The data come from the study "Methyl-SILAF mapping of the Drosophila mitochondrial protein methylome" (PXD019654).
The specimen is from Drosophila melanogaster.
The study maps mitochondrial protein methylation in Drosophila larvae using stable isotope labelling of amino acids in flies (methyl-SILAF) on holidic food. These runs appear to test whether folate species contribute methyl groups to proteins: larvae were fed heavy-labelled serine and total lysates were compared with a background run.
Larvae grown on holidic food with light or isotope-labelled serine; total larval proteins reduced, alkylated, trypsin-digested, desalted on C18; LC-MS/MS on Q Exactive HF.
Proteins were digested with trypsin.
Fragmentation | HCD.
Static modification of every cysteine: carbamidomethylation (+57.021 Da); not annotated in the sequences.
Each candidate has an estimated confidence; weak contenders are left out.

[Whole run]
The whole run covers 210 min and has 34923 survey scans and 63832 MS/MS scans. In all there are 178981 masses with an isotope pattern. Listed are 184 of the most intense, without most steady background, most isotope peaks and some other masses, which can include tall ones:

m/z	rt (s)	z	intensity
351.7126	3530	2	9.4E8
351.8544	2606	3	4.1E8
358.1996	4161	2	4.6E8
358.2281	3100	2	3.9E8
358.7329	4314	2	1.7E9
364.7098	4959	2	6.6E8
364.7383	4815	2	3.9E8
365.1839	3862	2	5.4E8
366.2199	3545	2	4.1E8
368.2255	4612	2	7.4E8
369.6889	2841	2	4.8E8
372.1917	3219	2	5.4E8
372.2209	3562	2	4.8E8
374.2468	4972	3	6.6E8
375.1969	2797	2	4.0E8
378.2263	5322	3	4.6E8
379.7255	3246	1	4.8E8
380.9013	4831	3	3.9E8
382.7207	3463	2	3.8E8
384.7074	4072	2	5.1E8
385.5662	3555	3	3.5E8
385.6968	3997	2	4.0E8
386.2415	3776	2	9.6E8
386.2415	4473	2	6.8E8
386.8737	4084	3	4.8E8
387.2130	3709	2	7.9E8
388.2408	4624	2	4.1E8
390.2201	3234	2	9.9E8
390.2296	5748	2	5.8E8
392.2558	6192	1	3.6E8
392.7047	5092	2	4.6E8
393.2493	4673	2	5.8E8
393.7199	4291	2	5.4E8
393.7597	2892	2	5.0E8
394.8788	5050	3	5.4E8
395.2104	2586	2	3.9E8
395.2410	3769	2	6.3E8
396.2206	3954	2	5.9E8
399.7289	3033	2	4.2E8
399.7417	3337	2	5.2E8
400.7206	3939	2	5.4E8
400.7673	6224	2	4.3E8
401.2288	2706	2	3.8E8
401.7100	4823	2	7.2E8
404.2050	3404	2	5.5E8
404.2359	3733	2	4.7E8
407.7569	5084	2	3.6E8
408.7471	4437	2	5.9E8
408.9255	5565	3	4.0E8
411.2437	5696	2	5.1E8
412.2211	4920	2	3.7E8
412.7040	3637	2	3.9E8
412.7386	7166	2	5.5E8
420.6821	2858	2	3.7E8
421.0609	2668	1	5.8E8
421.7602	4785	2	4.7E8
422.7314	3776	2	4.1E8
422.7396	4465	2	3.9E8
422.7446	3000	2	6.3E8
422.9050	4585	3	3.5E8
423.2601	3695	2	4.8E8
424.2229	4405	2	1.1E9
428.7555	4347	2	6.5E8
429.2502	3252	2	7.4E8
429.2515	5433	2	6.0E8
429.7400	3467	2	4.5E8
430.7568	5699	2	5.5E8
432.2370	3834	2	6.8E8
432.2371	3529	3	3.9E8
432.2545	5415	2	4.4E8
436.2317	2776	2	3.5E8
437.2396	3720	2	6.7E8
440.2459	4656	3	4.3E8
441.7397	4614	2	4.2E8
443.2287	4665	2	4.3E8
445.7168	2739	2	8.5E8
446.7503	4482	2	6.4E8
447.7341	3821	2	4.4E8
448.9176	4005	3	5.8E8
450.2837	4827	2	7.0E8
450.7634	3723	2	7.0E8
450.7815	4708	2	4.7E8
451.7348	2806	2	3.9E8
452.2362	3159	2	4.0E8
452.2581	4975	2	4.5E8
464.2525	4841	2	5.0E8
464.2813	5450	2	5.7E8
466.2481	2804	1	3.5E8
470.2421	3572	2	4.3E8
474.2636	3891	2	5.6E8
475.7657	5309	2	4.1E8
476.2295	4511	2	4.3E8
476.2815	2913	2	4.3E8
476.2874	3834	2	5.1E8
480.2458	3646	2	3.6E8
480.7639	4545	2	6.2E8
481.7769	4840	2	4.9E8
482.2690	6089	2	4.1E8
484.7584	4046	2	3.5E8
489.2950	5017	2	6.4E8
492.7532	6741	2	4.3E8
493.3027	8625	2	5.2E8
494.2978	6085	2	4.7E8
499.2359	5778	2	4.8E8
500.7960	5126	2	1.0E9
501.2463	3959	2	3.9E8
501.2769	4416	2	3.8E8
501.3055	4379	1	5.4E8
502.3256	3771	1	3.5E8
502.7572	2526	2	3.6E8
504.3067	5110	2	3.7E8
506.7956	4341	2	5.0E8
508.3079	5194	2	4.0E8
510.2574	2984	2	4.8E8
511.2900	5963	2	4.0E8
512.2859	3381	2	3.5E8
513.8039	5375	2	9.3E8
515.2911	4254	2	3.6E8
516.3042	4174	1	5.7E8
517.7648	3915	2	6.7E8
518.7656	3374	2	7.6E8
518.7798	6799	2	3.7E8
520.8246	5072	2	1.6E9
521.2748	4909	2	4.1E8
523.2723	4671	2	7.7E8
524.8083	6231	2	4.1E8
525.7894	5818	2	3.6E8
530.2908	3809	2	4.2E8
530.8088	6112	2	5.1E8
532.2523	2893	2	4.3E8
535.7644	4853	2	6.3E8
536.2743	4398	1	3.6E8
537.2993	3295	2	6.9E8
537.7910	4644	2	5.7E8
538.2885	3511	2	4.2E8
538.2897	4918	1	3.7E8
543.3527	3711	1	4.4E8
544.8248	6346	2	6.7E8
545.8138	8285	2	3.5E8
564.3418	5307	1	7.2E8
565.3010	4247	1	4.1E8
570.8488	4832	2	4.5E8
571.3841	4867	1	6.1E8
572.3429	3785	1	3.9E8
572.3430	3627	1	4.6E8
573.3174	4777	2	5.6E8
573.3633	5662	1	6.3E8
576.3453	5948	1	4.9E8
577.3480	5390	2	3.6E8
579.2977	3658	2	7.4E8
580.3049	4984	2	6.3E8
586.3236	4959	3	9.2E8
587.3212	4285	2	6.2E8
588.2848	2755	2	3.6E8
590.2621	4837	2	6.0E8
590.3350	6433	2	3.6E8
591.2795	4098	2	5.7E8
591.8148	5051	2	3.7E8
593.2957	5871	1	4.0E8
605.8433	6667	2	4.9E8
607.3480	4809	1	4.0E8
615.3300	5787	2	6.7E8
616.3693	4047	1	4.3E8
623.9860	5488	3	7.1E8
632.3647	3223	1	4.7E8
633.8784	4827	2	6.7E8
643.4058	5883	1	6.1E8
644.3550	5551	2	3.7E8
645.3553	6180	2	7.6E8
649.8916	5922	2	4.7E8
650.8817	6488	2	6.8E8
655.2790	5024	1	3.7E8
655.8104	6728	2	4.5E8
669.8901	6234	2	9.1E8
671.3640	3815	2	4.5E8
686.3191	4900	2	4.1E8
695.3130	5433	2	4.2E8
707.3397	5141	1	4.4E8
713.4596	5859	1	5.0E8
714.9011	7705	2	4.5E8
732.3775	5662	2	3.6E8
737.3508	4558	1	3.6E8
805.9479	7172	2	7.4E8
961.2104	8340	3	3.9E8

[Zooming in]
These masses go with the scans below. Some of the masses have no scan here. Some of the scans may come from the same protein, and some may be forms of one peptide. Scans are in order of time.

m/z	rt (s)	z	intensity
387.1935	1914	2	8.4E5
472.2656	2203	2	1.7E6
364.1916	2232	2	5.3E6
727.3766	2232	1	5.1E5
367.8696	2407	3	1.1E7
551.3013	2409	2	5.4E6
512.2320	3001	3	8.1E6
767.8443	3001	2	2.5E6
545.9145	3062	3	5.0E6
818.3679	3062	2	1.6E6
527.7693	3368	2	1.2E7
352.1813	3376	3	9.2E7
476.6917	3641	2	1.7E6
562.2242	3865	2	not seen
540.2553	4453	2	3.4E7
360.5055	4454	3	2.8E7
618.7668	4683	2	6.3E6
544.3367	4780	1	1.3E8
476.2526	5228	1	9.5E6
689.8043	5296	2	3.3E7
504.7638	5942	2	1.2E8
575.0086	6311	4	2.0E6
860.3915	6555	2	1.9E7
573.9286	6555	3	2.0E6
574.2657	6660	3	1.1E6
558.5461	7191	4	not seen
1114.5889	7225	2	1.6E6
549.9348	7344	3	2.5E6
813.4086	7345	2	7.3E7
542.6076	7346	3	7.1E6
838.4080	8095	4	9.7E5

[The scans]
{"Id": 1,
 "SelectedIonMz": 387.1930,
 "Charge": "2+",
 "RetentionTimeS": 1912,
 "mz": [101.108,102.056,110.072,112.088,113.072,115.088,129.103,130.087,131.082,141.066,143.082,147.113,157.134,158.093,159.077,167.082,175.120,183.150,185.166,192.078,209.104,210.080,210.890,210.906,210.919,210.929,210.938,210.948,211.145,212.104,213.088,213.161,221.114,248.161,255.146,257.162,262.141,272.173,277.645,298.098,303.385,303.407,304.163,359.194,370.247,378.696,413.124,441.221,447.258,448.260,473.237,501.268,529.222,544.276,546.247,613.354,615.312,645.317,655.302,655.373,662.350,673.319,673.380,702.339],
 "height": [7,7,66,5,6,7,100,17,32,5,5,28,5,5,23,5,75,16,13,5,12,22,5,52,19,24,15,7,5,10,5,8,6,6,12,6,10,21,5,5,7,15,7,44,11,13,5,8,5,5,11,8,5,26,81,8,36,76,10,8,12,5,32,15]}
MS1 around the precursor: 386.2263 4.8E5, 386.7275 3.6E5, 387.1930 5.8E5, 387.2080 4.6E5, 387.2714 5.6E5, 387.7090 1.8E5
Rank 1: ASAANPDK
Estimated confidence: confident, 99%
From: Succinate dehydrogenase [ubiquinone] flavoprotein subunit, mitochondrial (SdhA, Q94523)
Identified fragments:
ion	m/z
y1	147.113
y2	262.141
y3	359.194
y4	473.237
y5	544.276
y6	615.312
y7	702.339
b2	159.077
y1-H2O	129.103
y1-NH3	130.087
b2-H2O	141.066
b3-H2O	212.104
a2	131.082
Imm-K	101.108

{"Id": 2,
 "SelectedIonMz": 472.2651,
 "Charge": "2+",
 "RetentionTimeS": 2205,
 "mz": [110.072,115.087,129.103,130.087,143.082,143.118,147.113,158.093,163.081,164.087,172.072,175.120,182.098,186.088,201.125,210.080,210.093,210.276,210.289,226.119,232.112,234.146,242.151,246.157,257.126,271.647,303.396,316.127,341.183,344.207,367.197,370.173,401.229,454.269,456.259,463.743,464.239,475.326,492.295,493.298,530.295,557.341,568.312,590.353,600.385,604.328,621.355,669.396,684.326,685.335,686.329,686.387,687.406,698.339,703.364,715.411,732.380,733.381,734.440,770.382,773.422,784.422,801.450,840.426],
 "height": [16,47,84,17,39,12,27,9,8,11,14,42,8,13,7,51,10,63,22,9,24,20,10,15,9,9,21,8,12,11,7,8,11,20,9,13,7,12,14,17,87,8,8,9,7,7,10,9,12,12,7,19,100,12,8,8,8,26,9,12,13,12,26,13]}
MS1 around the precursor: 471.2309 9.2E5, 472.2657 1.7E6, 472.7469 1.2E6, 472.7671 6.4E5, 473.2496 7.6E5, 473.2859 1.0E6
Rank 1: AANPDKISK
Estimated confidence: confident, 99%
From: Succinate dehydrogenase [ubiquinone] flavoprotein subunit, mitochondrial (SdhA, Q94523)
Identified fragments:
ion	m/z
y1	147.113
y2	234.146
y4	475.326
y5	590.353
y6	687.406
y6++	344.207
y7	801.450
y7++	401.229
b2	143.082
b3	257.126
y1-H2O	129.103
y1-NH3	130.087
y6-H2O	669.396
y7-NH3	784.422
a2	115.087
internal-PDK	341.183
internal-PDKI	454.269

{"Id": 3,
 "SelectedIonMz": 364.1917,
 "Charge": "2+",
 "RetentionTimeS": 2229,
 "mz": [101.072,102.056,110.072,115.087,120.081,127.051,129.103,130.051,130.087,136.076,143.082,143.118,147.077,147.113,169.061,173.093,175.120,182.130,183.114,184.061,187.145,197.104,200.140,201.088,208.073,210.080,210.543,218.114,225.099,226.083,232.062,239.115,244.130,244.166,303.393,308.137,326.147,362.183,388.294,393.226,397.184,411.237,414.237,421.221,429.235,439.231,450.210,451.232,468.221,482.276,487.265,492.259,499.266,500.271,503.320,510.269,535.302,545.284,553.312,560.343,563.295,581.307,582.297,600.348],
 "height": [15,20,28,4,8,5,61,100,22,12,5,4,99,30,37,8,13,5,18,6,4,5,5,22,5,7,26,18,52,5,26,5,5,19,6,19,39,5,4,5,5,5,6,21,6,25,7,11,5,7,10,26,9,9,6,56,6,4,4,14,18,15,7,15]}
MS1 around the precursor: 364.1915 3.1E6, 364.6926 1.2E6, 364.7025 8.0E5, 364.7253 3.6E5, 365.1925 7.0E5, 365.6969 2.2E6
Rank 1: SHTIAAQ
Estimated confidence: confident, 98%
From: Succinate dehydrogenase [ubiquinone] flavoprotein subunit, mitochondrial (SdhA, Q94523)
Identified fragments:
ion	m/z
y1	147.077
y2	218.114
b2	225.099
b3	326.147
b4	439.231
b5	510.269
b6	581.307
y1-NH3	130.051
y2-NH3	201.088
b3-H2O	308.137
b4-H2O	421.221
b5-H2O	492.259
b6-H2O	563.295
a2	197.104
a4	411.237
a5	482.276
a6	553.312
internal-AA-CO	115.087
internal-AA	143.082
internal-HT	239.115
Imm-Q	101.072
Imm-H	110.072

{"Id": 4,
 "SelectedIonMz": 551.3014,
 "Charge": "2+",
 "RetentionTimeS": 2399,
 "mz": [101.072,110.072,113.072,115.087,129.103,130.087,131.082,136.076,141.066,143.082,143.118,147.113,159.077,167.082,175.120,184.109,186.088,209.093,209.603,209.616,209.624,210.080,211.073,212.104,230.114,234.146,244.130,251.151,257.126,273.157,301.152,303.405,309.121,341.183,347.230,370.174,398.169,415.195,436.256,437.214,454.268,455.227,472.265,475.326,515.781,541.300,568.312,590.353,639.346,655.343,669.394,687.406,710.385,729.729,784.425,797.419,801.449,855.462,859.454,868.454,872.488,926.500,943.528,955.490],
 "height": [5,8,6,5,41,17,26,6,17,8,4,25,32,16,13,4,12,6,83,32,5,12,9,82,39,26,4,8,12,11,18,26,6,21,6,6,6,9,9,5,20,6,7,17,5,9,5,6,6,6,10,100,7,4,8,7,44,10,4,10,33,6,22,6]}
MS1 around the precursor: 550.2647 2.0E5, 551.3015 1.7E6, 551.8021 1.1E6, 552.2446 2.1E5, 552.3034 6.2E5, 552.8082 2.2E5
Relative to scan 2, this peptide measures about 158.07 Da heavier. Shared peaks include scan 2's y1, y2, y4, y5, y6 and y7. Shifted by that mass: scan 2's b2 to 301.152 (b4 here), b3 to 415.195 (b5 here).
Rank 1: ASAANPDKISK
Estimated confidence: confident, 99%
From: Succinate dehydrogenase [ubiquinone] flavoprotein subunit, mitochondrial (SdhA, Q94523)
Identified fragments:
ion	m/z
y1	147.113
y2	234.146
y3	347.230
y4	475.326
y5	590.353
y6	687.406
y7	801.449
y8	872.488
y9	943.528
y9++	472.265
y10++	515.781
b2	159.077
b3	230.114
b4	301.152
b5	415.195
b9	868.454
b10	955.490
y1-H2O	129.103
y1-NH3	130.087
y6-H2O	669.394
y7-NH3	784.425
y8-NH3	855.462
y9-NH3	926.500
b2-H2O	141.066
b3-H2O	212.104
b5-NH3	398.169
a2	131.082
a4	273.157
internal-AA-CO	115.087
internal-AA	143.082
internal-AN	186.088
internal-DK	244.130
internal-AAN	257.126
internal-PDK	341.183
internal-PDKI	454.268
internal-NPDK	455.227
internal-PDKIS	541.300

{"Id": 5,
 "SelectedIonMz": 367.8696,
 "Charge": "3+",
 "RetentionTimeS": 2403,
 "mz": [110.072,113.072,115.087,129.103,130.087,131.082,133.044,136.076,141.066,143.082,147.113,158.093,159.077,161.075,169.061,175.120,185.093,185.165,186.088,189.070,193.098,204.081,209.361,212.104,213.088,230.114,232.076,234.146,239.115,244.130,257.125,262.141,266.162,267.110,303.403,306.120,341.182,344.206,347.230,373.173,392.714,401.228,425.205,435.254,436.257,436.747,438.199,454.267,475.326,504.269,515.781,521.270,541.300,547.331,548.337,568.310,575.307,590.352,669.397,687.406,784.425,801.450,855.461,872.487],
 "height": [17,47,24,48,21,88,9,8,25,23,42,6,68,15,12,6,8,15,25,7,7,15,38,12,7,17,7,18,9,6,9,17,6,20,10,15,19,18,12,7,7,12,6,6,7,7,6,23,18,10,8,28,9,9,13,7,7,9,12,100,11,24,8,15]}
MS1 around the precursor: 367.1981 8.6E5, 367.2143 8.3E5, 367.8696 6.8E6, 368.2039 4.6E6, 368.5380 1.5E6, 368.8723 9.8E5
Same neutral mass as scan 4, at another charge and at about the same time. Recurring here: scan 4's y2, y3, y4, y5, y6, y7, y8 and y10++.
Rank 1: ASAANPDKISK
Estimated confidence: confident, 99%
From: Succinate dehydrogenase [ubiquinone] flavoprotein subunit, mitochondrial (SdhA, Q94523)
Identified fragments:
ion	m/z
y1	147.113
y2	234.146
y3	347.230
y4	475.326
y5	590.352
y6	687.406
y6++	344.206
y7	801.450
y7++	401.228
y8	872.487
y8++	436.747
y10++	515.781
b2	159.077
b3	230.114
y1-H2O	129.103
y1-NH3	130.087
y6-H2O	669.397
y7-NH3	784.425
y7-NH3++	392.714
y8-NH3	855.461
b2-H2O	141.066
b3-H2O	212.104
a2	131.082
internal-AA-CO	115.087
internal-AA	143.082
internal-AN-CO	158.093
internal-PD-CO	185.093
internal-AN	186.088
internal-PD	213.088
internal-DK	244.130
internal-AAN	257.125
internal-PDK	341.182
internal-PDKI	454.267
internal-PDKIS	541.300

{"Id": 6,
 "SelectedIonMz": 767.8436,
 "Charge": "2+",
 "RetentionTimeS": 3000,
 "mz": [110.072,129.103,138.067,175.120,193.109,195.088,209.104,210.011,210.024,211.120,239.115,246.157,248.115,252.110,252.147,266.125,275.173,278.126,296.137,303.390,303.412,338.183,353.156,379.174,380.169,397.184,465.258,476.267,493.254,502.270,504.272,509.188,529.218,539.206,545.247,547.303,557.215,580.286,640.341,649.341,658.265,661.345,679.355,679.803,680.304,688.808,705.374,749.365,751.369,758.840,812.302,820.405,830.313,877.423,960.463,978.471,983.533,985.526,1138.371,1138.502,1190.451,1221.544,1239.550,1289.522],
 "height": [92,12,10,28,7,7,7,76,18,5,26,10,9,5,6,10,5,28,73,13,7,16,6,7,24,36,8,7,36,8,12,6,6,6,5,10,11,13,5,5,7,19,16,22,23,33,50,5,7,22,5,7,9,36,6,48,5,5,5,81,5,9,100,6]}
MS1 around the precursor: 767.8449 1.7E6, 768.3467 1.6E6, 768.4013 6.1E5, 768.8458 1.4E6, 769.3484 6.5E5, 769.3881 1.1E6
Rank 1: SAHTCTGDGTAMVAR
Estimated confidence: confident, 99%
From: Succinate dehydrogenase [ubiquinone] flavoprotein subunit, mitochondrial (SdhA, Q94523)
Identified fragments:
ion	m/z
y1	175.120
y2	246.157
y4	476.267
y5	547.303
y7	705.374
y8	820.405
y9	877.423
y10	978.471
y11	1138.502
y12	1239.550
y13++	688.808
b3	296.137
b4	397.184
b5	557.215
b6	658.265
b8	830.313
b12	1190.451
b13	1289.522
y10-H2O	960.463
y12-H2O	1221.544
y13-H2O++	679.803
b3-H2O	278.126
b4-H2O	379.174
b5-H2O	539.206
b8-H2O	812.302
a5	529.218
prec-H2O++	758.840
internal-AH	209.104
internal-HT-CO	211.120
internal-HT	239.115
Imm-H	110.072
y13-H2O++ M+1	680.304

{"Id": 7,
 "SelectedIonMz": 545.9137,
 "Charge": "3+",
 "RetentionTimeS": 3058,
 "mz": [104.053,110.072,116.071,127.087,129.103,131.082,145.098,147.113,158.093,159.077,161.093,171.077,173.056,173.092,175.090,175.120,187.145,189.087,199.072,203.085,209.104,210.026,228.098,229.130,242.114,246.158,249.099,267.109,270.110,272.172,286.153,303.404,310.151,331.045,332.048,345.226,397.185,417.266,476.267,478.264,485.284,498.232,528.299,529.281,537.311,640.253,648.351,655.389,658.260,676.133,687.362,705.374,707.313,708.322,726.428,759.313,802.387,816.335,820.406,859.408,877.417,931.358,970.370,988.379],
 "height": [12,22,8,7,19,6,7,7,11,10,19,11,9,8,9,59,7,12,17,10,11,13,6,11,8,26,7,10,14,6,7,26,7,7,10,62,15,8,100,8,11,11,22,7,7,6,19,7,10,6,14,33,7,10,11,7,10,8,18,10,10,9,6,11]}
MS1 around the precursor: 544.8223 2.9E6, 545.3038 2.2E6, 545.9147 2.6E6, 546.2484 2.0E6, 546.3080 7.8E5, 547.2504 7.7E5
Compared with scan 6, this peptide measures about 101.05 Da heavier. The peaks in common include scan 6's y1, y2, y4, y7, y8 and y9. Shifted by that mass: that scan's b3 to 397.185 (b4 here), b4 to 498.232 (b5 here), b5 to 658.260 (b6 here), b6 to 759.313 (b7 here), b8 to 931.358 (b9 here).
Rank 1: TSAHTCTGDGTAMVAR
Estimated confidence: confident, 99%
From: Succinate dehydrogenase [ubiquinone] flavoprotein subunit, mitochondrial (SdhA, Q94523)
Identified fragments:
ion	m/z
y1	175.120
y2	246.158
y3	345.226
y4	476.267
y6	648.351
y7	705.374
y8	820.406
y9	877.417
b2	189.087
b4	397.185
b5	498.232
b6	658.260
b7	759.313
b8	816.335
b9	931.358
b10	988.379
y1-NH3	158.093
y2-NH3	229.130
y7-H2O	687.362
y8-H2O	802.387
y9-H2O	859.408
b2-H2O	171.077
b3-H2O	242.114
b6-H2O	640.253
b10-H2O	970.370
a2	161.093
internal-SA-CO	131.082
internal-TA-CO	145.098
internal-SA	159.077
internal-GD	173.056
internal-TA	173.092
internal-AM-CO	175.090
internal-AM	203.085
internal-AH	209.104
internal-AHT	310.151
Imm-M	104.053
Imm-H	110.072

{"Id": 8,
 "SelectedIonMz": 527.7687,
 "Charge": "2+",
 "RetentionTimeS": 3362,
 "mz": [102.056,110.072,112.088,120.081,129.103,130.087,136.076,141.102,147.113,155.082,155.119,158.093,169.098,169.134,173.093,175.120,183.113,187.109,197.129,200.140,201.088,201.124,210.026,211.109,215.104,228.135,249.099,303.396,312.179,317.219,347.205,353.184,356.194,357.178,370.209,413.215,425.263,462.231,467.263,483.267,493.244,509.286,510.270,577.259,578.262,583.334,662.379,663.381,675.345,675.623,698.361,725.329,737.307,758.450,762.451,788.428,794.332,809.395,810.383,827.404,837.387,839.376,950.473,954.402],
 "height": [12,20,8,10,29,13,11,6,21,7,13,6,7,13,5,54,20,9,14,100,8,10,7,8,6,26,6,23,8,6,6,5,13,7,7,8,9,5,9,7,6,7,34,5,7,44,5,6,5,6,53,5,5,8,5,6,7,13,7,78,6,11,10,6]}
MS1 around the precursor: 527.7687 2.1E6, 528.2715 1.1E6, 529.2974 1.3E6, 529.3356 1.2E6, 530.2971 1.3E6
Rank 1: NLEDGTLHR
Estimated confidence: confident, 99%
From: Succinate dehydrogenase [ubiquinone] flavoprotein subunit, mitochondrial (SdhA, Q94523)
Identified fragments:
ion	m/z
y1	175.120
y2	312.179
y3	425.263
y5	583.334
y6	698.361
y7	827.404
b2	228.135
b3	357.178
y1-NH3	158.093
y4-NH3	509.286
y7-H2O	809.395
y7-NH3	810.383
y8-NH3++	462.231
b2-NH3	211.109
a2	200.140
Imm-E	102.056
Imm-H	110.072
Imm-R-NH3	112.088

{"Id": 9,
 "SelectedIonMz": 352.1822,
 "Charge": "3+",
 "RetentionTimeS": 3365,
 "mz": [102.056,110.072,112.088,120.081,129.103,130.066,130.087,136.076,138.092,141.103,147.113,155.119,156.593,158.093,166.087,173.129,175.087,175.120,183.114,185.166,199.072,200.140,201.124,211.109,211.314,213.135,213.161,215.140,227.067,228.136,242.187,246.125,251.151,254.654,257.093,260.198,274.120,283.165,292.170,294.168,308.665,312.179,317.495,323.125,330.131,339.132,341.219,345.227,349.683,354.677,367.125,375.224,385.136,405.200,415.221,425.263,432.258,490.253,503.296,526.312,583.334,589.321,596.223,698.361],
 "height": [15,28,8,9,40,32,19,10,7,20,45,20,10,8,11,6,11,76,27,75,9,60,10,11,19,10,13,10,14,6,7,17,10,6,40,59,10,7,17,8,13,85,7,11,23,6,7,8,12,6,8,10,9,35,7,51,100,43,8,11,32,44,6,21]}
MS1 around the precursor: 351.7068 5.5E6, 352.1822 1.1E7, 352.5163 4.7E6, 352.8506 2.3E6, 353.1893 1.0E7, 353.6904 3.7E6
The same neutral mass as scan 8, in a different charge state and at about the same time. Shared peaks include that scan's b2, y1, y2, y3, y5 and y6.
Rank 1: NLEDGTLHR
Estimated confidence: confident, 99%
From: Succinate dehydrogenase [ubiquinone] flavoprotein subunit, mitochondrial (SdhA, Q94523)
Identified fragments:
ion	m/z
y1	175.120
y2	312.179
y2++	156.593
y3	425.263
y3++	213.135
y4	526.312
y5	583.334
y5++	292.170
y6	698.361
y6++	349.683
b2	228.136
y1-NH3	158.093
y2-H2O	294.168
y4-H2O++	254.654
y5-H2O++	283.165
y7-H2O++	405.200
b2-NH3	211.109
a2	200.140
Imm-E	102.056
Imm-H	110.072
Imm-R-NH3	112.088

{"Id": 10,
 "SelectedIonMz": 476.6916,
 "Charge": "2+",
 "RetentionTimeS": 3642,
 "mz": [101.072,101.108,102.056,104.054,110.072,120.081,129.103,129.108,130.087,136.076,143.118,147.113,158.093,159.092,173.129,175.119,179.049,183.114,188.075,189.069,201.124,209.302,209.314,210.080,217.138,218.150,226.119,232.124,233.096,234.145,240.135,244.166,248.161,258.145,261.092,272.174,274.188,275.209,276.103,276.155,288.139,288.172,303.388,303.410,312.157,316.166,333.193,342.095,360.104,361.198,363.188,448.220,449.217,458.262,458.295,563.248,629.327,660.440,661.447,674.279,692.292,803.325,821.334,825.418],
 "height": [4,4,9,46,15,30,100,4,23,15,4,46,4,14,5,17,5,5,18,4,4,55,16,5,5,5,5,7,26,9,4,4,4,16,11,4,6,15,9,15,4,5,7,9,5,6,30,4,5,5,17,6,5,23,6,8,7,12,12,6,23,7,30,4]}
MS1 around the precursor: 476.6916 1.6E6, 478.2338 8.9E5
Rank 1: MEEDDWK
Estimated confidence: confident, 99%
From: Succinate dehydrogenase [ubiquinone] flavoprotein subunit, mitochondrial (SdhA, Q94523)
Identified fragments:
ion	m/z
y1	147.113
y2	333.193
y3	448.220
y4	563.248
y5	692.292
y6	821.334
b2	261.092
y1-H2O	129.103
y1-NH3	130.087
y2-NH3	316.166
y5-H2O	674.279
y6-H2O	803.325
a2	233.096
internal-EDD-H2O	342.095
internal-EDD	360.104
Imm-K	101.108
Imm-E	102.056
Imm-M	104.054
Imm-W	159.092

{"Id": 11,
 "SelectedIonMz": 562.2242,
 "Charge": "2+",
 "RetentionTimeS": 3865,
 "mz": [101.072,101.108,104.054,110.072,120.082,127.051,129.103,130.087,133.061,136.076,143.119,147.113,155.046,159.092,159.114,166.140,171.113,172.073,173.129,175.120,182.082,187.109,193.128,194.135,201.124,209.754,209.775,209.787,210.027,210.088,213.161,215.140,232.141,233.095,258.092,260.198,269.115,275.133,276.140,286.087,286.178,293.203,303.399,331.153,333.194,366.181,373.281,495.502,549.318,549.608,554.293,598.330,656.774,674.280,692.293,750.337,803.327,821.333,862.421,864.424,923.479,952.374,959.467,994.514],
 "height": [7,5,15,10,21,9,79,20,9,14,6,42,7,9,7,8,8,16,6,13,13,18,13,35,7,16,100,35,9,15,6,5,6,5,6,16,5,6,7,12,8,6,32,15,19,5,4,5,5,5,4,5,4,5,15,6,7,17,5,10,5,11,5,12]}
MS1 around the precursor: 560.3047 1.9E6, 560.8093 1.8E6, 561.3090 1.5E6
Against scan 10, this peptide measures about 171.07 Da heavier. Recurring here: that scan's y1, y2, y5 and y6.
Rank 1: GNMEEDDWK
Estimated confidence: confident, 99%
From: Succinate dehydrogenase [ubiquinone] flavoprotein subunit, mitochondrial (SdhA, Q94523)
Identified fragments:
ion	m/z
y1	147.113
y2	333.194
y5	692.293
y6	821.333
y7	952.374
b2	172.073
y1-H2O	129.103
y1-NH3	130.087
y5-H2O	674.280
y6-H2O	803.327
b2-NH3	155.046
b3-NH3	286.087
Imm-K	101.108
Imm-M	104.054
Imm-W	159.092

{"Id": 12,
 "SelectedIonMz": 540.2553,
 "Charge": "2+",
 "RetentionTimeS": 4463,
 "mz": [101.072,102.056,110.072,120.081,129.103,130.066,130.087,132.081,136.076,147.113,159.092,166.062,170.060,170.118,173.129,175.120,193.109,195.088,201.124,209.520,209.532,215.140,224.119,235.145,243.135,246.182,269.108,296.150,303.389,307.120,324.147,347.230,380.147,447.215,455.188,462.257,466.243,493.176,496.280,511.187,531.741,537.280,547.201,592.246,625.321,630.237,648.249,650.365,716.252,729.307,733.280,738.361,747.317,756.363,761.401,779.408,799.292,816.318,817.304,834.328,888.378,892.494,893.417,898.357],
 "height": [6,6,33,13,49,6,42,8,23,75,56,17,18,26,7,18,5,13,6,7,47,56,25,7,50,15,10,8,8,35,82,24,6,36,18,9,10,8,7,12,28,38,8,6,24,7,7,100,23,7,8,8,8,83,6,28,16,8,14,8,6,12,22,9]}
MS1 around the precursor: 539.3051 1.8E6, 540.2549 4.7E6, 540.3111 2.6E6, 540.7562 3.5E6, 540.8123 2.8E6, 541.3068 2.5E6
Rank 1: WHMYDTVK
Estimated confidence: confident, 99%
From: Succinate dehydrogenase [ubiquinone] flavoprotein subunit, mitochondrial (SdhA, Q94523)
Identified fragments:
ion	m/z
y1	147.113
y2	246.182
y3	347.230
y4	462.257
y5	625.321
y6	756.363
y7	893.417
y7++	447.215
b2	324.147
b3	455.188
b5	733.280
b6	834.328
y1-H2O	129.103
y1-NH3	130.087
b6-H2O	816.318
a2	296.150
prec-NH3++	531.741
internal-TV-CO	173.129
internal-TV	201.124
internal-HM	269.108
internal-YDT	380.147
internal-MYDT	511.187
internal-HMYD	547.201
Imm-H	110.072
Imm-Y	136.076
Imm-W	159.092

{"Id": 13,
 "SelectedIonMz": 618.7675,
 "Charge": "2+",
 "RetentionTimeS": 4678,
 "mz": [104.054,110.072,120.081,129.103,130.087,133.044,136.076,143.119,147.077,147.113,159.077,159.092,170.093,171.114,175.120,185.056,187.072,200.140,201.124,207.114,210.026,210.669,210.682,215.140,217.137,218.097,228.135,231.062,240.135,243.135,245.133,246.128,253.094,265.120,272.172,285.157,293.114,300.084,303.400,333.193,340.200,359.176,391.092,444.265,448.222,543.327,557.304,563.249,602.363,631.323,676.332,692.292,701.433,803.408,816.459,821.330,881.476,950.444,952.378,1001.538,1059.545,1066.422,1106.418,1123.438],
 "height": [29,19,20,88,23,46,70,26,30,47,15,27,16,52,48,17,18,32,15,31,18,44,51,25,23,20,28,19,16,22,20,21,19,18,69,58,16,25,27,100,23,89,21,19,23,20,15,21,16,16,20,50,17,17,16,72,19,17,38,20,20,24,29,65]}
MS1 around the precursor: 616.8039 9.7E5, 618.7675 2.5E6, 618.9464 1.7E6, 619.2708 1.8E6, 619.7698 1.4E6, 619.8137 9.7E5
Against scan 11, this peptide measures about 113.09 Da heavier. The peaks in common include scan 11's y1, y2, y5, y6 and y7. Moved by the same mass: that scan's b2 to 285.157 (b3 here).
Rank 1: LGNMEEDDWK
Estimated confidence: confident, 99%
From: Succinate dehydrogenase [ubiquinone] flavoprotein subunit, mitochondrial (SdhA, Q94523)
Identified fragments:
ion	m/z
y1	147.113
y2	333.193
y3	448.222
y4	563.249
y5	692.292
y6	821.330
y7	952.378
y8	1066.422
y9	1123.438
b2	171.114
b3	285.157
y1-H2O	129.103
y1-NH3	130.087
y9-NH3	1106.418
a2	143.119
Imm-M	104.054
Imm-W	159.092

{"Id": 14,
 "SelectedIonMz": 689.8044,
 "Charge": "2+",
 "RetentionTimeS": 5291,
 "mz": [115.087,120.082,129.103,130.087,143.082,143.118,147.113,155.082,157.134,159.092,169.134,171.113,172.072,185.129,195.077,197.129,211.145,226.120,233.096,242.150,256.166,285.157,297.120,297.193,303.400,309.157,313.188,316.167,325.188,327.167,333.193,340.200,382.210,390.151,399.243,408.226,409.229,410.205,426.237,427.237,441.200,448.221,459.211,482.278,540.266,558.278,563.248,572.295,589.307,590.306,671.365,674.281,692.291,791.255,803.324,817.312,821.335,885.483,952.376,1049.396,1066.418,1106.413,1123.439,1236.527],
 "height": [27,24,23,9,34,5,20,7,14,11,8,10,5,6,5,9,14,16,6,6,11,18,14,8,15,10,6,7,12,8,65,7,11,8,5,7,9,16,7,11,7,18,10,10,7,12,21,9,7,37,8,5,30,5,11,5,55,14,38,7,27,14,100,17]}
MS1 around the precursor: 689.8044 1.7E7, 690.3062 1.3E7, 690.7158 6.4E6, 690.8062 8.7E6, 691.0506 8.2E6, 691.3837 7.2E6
Against scan 13, this peptide measures about 142.07 Da heavier. Shared peaks include that scan's y2, y3, y4, y5, y6, y7, y8 and y9. Moved by the same mass: that scan's b2 to 313.188 (b4 here).
Rank 1: AALGNMEEDDWK
Estimated confidence: confident, 99%
From: Succinate dehydrogenase [ubiquinone] flavoprotein subunit, mitochondrial (SdhA, Q94523)
Identified fragments:
ion	m/z
y1	147.113
y2	333.193
y3	448.221
y4	563.248
y5	692.291
y6	821.335
y7	952.376
y8	1066.418
y9	1123.439
y10	1236.527
b2	143.082
b3	256.166
b4	313.188
b6	558.278
y1-H2O	129.103
y1-NH3	130.087
y2-NH3	316.167
y5-H2O	674.281
y6-H2O	803.324
y8-NH3	1049.396
y9-NH3	1106.413
b5-NH3	410.205
b6-H2O	540.266
a2	115.087
internal-LG-CO	143.118
internal-AL-CO	157.134
internal-LG	171.113
internal-GN	172.072
internal-AL	185.129
internal-ALG	242.150
internal-LGN	285.157
Imm-W	159.092

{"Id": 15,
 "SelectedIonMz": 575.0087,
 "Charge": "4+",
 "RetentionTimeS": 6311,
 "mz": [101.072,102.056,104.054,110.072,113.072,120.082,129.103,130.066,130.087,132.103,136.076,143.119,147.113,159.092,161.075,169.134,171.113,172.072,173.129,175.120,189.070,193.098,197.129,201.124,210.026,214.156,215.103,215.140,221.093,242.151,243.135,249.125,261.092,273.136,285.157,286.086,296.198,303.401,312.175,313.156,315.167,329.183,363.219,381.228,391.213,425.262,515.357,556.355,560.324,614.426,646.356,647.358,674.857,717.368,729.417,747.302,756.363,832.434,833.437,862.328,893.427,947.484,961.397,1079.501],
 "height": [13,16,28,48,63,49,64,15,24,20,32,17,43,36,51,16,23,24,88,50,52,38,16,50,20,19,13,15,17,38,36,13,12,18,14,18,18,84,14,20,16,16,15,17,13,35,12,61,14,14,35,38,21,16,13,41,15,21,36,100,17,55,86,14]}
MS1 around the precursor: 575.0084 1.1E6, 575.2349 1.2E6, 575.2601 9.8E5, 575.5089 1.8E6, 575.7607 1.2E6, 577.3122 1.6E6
Compared with scan 13, the neutral mass is about 1060.49 Da heavier. Shared peaks include scan 13's b2, b3 and y1.
Rank 1: LGNMEEDDWKWHMYDTVK
Estimated confidence: fairly confident, 90%
From: Succinate dehydrogenase [ubiquinone] flavoprotein subunit, mitochondrial (SdhA, Q94523)
Identified fragments:
ion	m/z
y1	147.113
y6	756.363
y7	893.427
y8	1079.501
b2	171.113
b3	285.157
y1-H2O	129.103
y1-NH3	130.087
a2	143.119
Imm-E	102.056
Imm-M	104.054
Imm-H	110.072
Imm-Y	136.076
Imm-W	159.092

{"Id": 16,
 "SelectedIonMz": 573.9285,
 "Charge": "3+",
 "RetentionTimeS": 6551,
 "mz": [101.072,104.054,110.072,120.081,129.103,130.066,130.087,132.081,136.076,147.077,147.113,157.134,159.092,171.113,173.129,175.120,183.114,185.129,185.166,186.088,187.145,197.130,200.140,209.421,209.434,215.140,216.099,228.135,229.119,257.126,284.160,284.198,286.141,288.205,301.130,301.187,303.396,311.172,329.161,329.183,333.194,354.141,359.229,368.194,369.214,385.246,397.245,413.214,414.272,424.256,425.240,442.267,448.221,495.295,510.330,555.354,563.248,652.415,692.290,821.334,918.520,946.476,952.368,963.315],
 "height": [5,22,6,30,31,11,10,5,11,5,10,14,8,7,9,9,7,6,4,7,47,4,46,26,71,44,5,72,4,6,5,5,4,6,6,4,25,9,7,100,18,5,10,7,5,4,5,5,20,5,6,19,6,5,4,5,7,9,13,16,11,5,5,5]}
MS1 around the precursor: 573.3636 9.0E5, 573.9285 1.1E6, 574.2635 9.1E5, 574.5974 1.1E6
Relative to scan 14, this peptide measures about 341.17 Da heavier. Recurring here: that scan's y1, y2, y3, y4, y5, y6 and y7.
Rank 1: GGINAALGNMEEDDWK
Estimated confidence: confident, 99%
From: Succinate dehydrogenase [ubiquinone] flavoprotein subunit, mitochondrial (SdhA, Q94523)
Identified fragments:
ion	m/z
y1	147.113
y2	333.194
y3	448.221
y4	563.248
y5	692.290
y6	821.334
y7	952.368
b3	228.135
b5	413.214
y1-H2O	129.103
y1-NH3	130.087
y3-NH3++	216.099
a3	200.140
internal-NAA	257.126
Imm-M	104.054
Imm-W	159.092

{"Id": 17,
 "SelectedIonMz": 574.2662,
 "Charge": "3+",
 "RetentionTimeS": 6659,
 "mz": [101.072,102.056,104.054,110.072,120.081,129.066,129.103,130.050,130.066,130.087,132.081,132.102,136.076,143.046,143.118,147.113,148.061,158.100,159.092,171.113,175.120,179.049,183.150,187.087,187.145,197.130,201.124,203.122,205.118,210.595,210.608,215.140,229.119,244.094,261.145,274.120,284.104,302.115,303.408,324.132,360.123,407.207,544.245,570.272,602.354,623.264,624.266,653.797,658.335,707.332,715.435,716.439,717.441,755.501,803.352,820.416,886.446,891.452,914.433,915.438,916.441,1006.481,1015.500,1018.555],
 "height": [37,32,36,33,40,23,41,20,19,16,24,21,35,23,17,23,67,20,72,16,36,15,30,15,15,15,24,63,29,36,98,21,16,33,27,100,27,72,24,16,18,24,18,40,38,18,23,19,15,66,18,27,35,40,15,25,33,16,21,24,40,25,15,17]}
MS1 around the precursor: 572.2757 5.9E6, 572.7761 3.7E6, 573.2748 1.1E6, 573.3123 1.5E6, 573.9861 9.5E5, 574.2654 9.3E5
Rank 1: DWLGDQDAIHYMTR
Estimated confidence: confident, 99%
From: Succinate dehydrogenase [ubiquinone] flavoprotein subunit, mitochondrial (SdhA, Q94523)
Identified fragments:
ion	m/z
y1	175.120
y3	407.207
y4	570.272
y5	707.332
y6	820.416
y7	891.452
y8	1006.481
y11++	653.797
b2	302.115
b2-H2O	284.104
a2	274.120
Imm-Q	101.072
Imm-M	104.054
Imm-H	110.072
Imm-Y	136.076
Imm-W	159.092

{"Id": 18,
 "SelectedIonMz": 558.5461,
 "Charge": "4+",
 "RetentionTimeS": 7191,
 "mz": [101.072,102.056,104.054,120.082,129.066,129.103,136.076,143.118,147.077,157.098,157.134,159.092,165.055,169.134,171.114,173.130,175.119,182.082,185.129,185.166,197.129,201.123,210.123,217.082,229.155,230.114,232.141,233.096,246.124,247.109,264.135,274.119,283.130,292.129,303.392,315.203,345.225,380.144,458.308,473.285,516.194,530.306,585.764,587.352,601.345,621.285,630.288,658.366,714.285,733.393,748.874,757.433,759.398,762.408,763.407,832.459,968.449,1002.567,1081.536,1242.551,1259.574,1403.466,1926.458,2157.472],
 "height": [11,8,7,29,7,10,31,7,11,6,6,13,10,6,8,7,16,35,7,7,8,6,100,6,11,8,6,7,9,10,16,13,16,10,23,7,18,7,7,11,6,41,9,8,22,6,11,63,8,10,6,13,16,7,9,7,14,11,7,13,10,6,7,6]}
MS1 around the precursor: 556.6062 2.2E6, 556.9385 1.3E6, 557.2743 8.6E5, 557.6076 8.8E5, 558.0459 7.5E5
Rank 1: QYPVVDHAYDAIVVGAGGAGLR selected as M+3
Estimated confidence: fairly confident, 90%
From: Succinate dehydrogenase [ubiquinone] flavoprotein subunit, mitochondrial (SdhA, Q94523)
Identified fragments:
ion	m/z
y1	175.119
y3	345.225
y5	473.285
y6	530.306
y7	601.345
y8	658.366
y9	757.433
b2	292.129
b11	1259.574
b11++	630.288
b2-H2O	274.119
b10-H2O++	585.764
b11-NH3	1242.551
b11-H2O++	621.285
a1	101.072
a2	264.135
Imm-Y	136.076

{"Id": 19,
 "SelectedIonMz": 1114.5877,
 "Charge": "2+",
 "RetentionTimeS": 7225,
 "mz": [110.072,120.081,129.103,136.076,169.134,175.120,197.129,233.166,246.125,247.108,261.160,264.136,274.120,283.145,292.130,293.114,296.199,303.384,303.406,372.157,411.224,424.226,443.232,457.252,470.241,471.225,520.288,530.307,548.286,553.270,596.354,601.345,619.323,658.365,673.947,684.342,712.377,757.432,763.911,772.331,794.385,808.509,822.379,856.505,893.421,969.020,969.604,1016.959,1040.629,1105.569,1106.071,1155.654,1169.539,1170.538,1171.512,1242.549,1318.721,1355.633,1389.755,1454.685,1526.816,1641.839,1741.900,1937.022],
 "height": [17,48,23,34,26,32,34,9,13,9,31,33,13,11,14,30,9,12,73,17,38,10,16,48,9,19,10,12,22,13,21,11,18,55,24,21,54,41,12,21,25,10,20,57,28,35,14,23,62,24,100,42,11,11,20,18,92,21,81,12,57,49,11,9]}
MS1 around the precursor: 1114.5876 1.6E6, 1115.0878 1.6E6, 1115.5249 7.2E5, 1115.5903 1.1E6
Rank 1: QYPVVDHAYDAIVVGAGGAGLR
Estimated confidence: fairly confident, 90%
From: Succinate dehydrogenase [ubiquinone] flavoprotein subunit, mitochondrial (SdhA, Q94523)
Identified fragments:
ion	m/z
y1	175.120
y6	530.307
y7	601.345
y8	658.365
y9	757.432
y10	856.505
y12	1040.629
y13	1155.654
y14	1318.721
y15	1389.755
y16	1526.816
y16++	763.911
y17	1641.839
y20	1937.022
y20++	969.020
b2	292.130
b2-H2O	274.120
b3-NH3	372.157
b4-H2O	470.241
b4-NH3	471.225
b6-H2O	684.342
b7-NH3	822.379
b8-NH3	893.421
b10-H2O	1170.538
b10-NH3	1171.512
b11-NH3	1242.549
b12-NH3	1355.633
a2	264.136
prec-H2O++	1105.569
prec-NH3++	1106.071
internal-PV-CO	169.134
internal-PV	197.129
internal-PVV	296.199
internal-PVVD	411.224
internal-PVVDH	548.286
internal-PVVDHA	619.323
Imm-H	110.072
Imm-Y	136.076

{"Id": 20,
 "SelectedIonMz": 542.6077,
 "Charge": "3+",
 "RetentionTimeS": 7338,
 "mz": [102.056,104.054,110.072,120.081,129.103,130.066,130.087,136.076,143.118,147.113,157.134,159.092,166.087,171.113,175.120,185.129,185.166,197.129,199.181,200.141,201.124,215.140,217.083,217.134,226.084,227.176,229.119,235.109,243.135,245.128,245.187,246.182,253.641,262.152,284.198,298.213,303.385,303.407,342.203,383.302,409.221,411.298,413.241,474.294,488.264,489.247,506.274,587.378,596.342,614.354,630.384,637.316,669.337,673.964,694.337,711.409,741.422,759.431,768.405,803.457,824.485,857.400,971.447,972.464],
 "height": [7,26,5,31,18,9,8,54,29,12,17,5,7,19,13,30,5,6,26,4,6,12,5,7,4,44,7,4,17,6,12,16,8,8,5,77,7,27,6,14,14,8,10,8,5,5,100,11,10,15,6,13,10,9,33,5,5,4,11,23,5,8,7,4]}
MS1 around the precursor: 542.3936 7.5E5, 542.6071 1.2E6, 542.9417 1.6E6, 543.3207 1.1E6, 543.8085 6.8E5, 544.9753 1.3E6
Rank 1: AVIELENYGMPFSR
Estimated confidence: confident, 99%
From: Succinate dehydrogenase [ubiquinone] flavoprotein subunit, mitochondrial (SdhA, Q94523)
Identified fragments:
ion	m/z
y1	175.120
y2	262.152
y3	409.221
y4	506.274
y4++	253.641
y5	637.316
y6	694.337
y7	857.400
y8	971.447
b2	171.113
b3	284.198
b4	413.241
y2-NH3	245.128
y4-H2O	488.264
y4-NH3	489.247
b9-NH3	972.464
a2	143.118
internal-IE-CO	215.140
internal-FS	235.109
internal-IE	243.135
internal-VIE	342.203
Imm-E	102.056
Imm-M	104.054
Imm-F	120.081
Imm-Y	136.076

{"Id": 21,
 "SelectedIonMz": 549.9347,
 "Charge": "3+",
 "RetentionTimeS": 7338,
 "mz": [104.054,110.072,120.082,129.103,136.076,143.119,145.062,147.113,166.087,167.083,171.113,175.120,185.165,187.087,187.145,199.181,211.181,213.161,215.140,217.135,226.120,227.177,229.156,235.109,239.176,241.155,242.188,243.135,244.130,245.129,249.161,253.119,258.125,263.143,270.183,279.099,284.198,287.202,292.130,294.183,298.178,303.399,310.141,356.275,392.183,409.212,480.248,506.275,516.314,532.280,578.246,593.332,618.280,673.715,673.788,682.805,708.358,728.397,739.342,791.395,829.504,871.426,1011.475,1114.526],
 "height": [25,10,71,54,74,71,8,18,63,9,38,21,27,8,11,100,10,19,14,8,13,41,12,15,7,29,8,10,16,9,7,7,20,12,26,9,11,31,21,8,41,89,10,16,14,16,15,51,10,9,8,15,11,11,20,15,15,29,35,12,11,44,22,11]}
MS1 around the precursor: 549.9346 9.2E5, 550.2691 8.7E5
Compared with scan 20, the neutral mass is about 21.98 Da heavier. The peaks in common include that scan's b2, b3, y1 and y4.
Rank 1: AVIELENYGMPFSR with a sodium ion in place of a proton (+21.982 Da); the site is not settled
Estimated confidence: fairly confident, 90%
From: Succinate dehydrogenase [ubiquinone] flavoprotein subunit, mitochondrial (SdhA, Q94523)
Identified fragments:
ion	m/z
y1	175.120
y4	506.275
y10++	618.280
y11++	682.805
y12++	739.342
b2	171.113
b3	284.198
b7	791.395
b9	1011.475
y2-NH3	245.129
a2	143.119
Imm-M	104.054
Imm-F	120.082
Imm-Y	136.076

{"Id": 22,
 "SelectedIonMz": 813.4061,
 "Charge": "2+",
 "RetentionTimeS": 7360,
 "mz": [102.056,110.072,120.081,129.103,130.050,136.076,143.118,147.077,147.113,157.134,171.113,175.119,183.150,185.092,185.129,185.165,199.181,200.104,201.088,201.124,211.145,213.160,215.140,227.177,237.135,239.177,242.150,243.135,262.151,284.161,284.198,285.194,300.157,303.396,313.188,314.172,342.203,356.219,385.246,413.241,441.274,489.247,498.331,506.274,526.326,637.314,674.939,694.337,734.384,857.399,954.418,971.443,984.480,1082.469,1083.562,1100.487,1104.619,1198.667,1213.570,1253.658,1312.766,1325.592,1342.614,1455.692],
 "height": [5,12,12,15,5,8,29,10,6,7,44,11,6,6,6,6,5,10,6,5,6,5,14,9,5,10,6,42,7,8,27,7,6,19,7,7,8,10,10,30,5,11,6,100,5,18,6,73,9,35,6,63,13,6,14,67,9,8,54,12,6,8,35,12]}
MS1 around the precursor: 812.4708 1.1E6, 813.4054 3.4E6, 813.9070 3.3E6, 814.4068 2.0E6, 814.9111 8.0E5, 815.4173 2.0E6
Same neutral mass as scan 20, at another charge and at about the same time. Recurring here: scan 20's b4, y1, y2, y4, y5, y6, y7 and y8.
Rank 1: AVIELENYGMPFSR
Estimated confidence: confident, 99%
From: Succinate dehydrogenase [ubiquinone] flavoprotein subunit, mitochondrial (SdhA, Q94523)
Identified fragments:
ion	m/z
y1	175.119
y2	262.151
y4	506.274
y5	637.314
y6	694.337
y7	857.399
y8	971.443
y9	1100.487
y10	1213.570
y11	1342.614
y12	1455.692
b2	171.113
b3	284.198
b4	413.241
b5	526.326
y4-NH3	489.247
y8-NH3	954.418
y9-H2O	1082.469
y11-NH3	1325.592
a2	143.118
a4	385.246
a5	498.331
internal-VI-CO	185.165
internal-VI	213.160
internal-IE-CO	215.140
internal-IE	243.135
internal-VIE	342.203
internal-IEL	356.219
Imm-E	102.056
Imm-F	120.081
Imm-Y	136.076

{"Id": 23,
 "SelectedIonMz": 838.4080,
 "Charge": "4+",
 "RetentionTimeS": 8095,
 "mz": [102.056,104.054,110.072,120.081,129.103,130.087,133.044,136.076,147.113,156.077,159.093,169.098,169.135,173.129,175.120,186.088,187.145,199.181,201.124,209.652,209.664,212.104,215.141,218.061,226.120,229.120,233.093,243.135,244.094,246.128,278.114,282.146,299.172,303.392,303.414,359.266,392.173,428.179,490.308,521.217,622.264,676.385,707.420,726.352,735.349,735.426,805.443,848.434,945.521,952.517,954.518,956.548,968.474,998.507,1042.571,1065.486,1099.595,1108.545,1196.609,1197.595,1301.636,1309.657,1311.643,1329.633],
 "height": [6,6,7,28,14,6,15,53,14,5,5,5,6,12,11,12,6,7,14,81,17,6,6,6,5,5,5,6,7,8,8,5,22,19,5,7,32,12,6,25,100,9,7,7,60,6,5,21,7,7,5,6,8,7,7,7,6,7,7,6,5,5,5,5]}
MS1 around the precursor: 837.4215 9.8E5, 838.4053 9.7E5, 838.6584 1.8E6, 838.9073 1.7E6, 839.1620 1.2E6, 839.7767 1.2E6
Rank 1: QGLPSQDLEFVQFHPTGIYGAGCLITEGCR
Estimated confidence: fairly confident, 90%
From: Succinate dehydrogenase [ubiquinone] flavoprotein subunit, mitochondrial (SdhA, Q94523)
Identified fragments:
ion	m/z
y1	175.120
y3	392.173
y4	521.217
y5	622.264
y6	735.349
y7	848.434
y9	1065.486
b2	186.088
b3	299.172
b7	726.352
b9	968.474
b3-NH3	282.146
b11-H2O	1196.609
b11-NH3	1197.595
internal-IT-CO	187.145
internal-DL-CO	201.124
internal-IT	215.141
internal-GC	218.061
internal-DL	229.120
internal-LE	243.135
internal-QD	244.094
internal-PSQD	428.179
Imm-E	102.056
Imm-H	110.072
Imm-F	120.081
Imm-C(cam)	133.044
Imm-Y	136.076

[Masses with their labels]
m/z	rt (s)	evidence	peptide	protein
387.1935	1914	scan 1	ASAANPDK	SdhA
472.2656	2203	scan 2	AANPDKISK	SdhA
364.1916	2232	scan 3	SHTIAAQ	SdhA
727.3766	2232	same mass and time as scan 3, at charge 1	SHTIAAQ	SdhA
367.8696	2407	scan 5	ASAANPDKISK	SdhA
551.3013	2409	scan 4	ASAANPDKISK	SdhA
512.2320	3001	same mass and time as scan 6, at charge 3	SAHTCTGDGTAMVAR	SdhA
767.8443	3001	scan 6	SAHTCTGDGTAMVAR	SdhA
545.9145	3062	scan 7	TSAHTCTGDGTAMVAR	SdhA
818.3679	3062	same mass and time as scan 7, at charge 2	TSAHTCTGDGTAMVAR	SdhA
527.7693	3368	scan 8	NLEDGTLHR	SdhA
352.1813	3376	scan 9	NLEDGTLHR	SdhA
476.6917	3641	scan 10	MEEDDWK	SdhA
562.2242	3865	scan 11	GNMEEDDWK	SdhA
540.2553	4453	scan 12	WHMYDTVK	SdhA
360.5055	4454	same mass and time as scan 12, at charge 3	WHMYDTVK	SdhA
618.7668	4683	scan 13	LGNMEEDDWK	SdhA
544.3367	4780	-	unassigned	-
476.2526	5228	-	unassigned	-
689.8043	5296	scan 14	AALGNMEEDDWK	SdhA
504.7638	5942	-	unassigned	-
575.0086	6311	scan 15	LGNMEEDDWKWHMYDTVK	SdhA
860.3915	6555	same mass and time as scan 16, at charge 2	GGINAALGNMEEDDWK	SdhA
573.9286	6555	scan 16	GGINAALGNMEEDDWK	SdhA
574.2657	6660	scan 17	DWLGDQDAIHYMTR	SdhA
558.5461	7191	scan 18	QYPVVDHAYDAIVVGAGGAGLR selected as M+3	SdhA
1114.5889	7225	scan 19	QYPVVDHAYDAIVVGAGGAGLR	SdhA
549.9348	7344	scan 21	AVIELENYGMPFSR with a sodium ion in place of a proton (+21.982 Da) (unlocalised)	SdhA
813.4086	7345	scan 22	AVIELENYGMPFSR	SdhA
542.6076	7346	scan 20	AVIELENYGMPFSR	SdhA
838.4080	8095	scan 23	QGLPSQDLEFVQFHPTGIYGAGCLITEGCR	SdhA

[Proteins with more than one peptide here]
- Scans 1, 2, 3, 4, 5, 6, 7, 8, 9, 10, 11, 12, 13, 14, 15, 16, 17, 18, 19, 20, 21, 22 and 23: 18 peptides of Succinate dehydrogenase [ubiquinone] flavoprotein subunit, mitochondrial (SdhA, Q94523). These scans cover residues 40-72, 95-125, 128-141, 146-159, 235-243 and 264-309 of its 661 residues.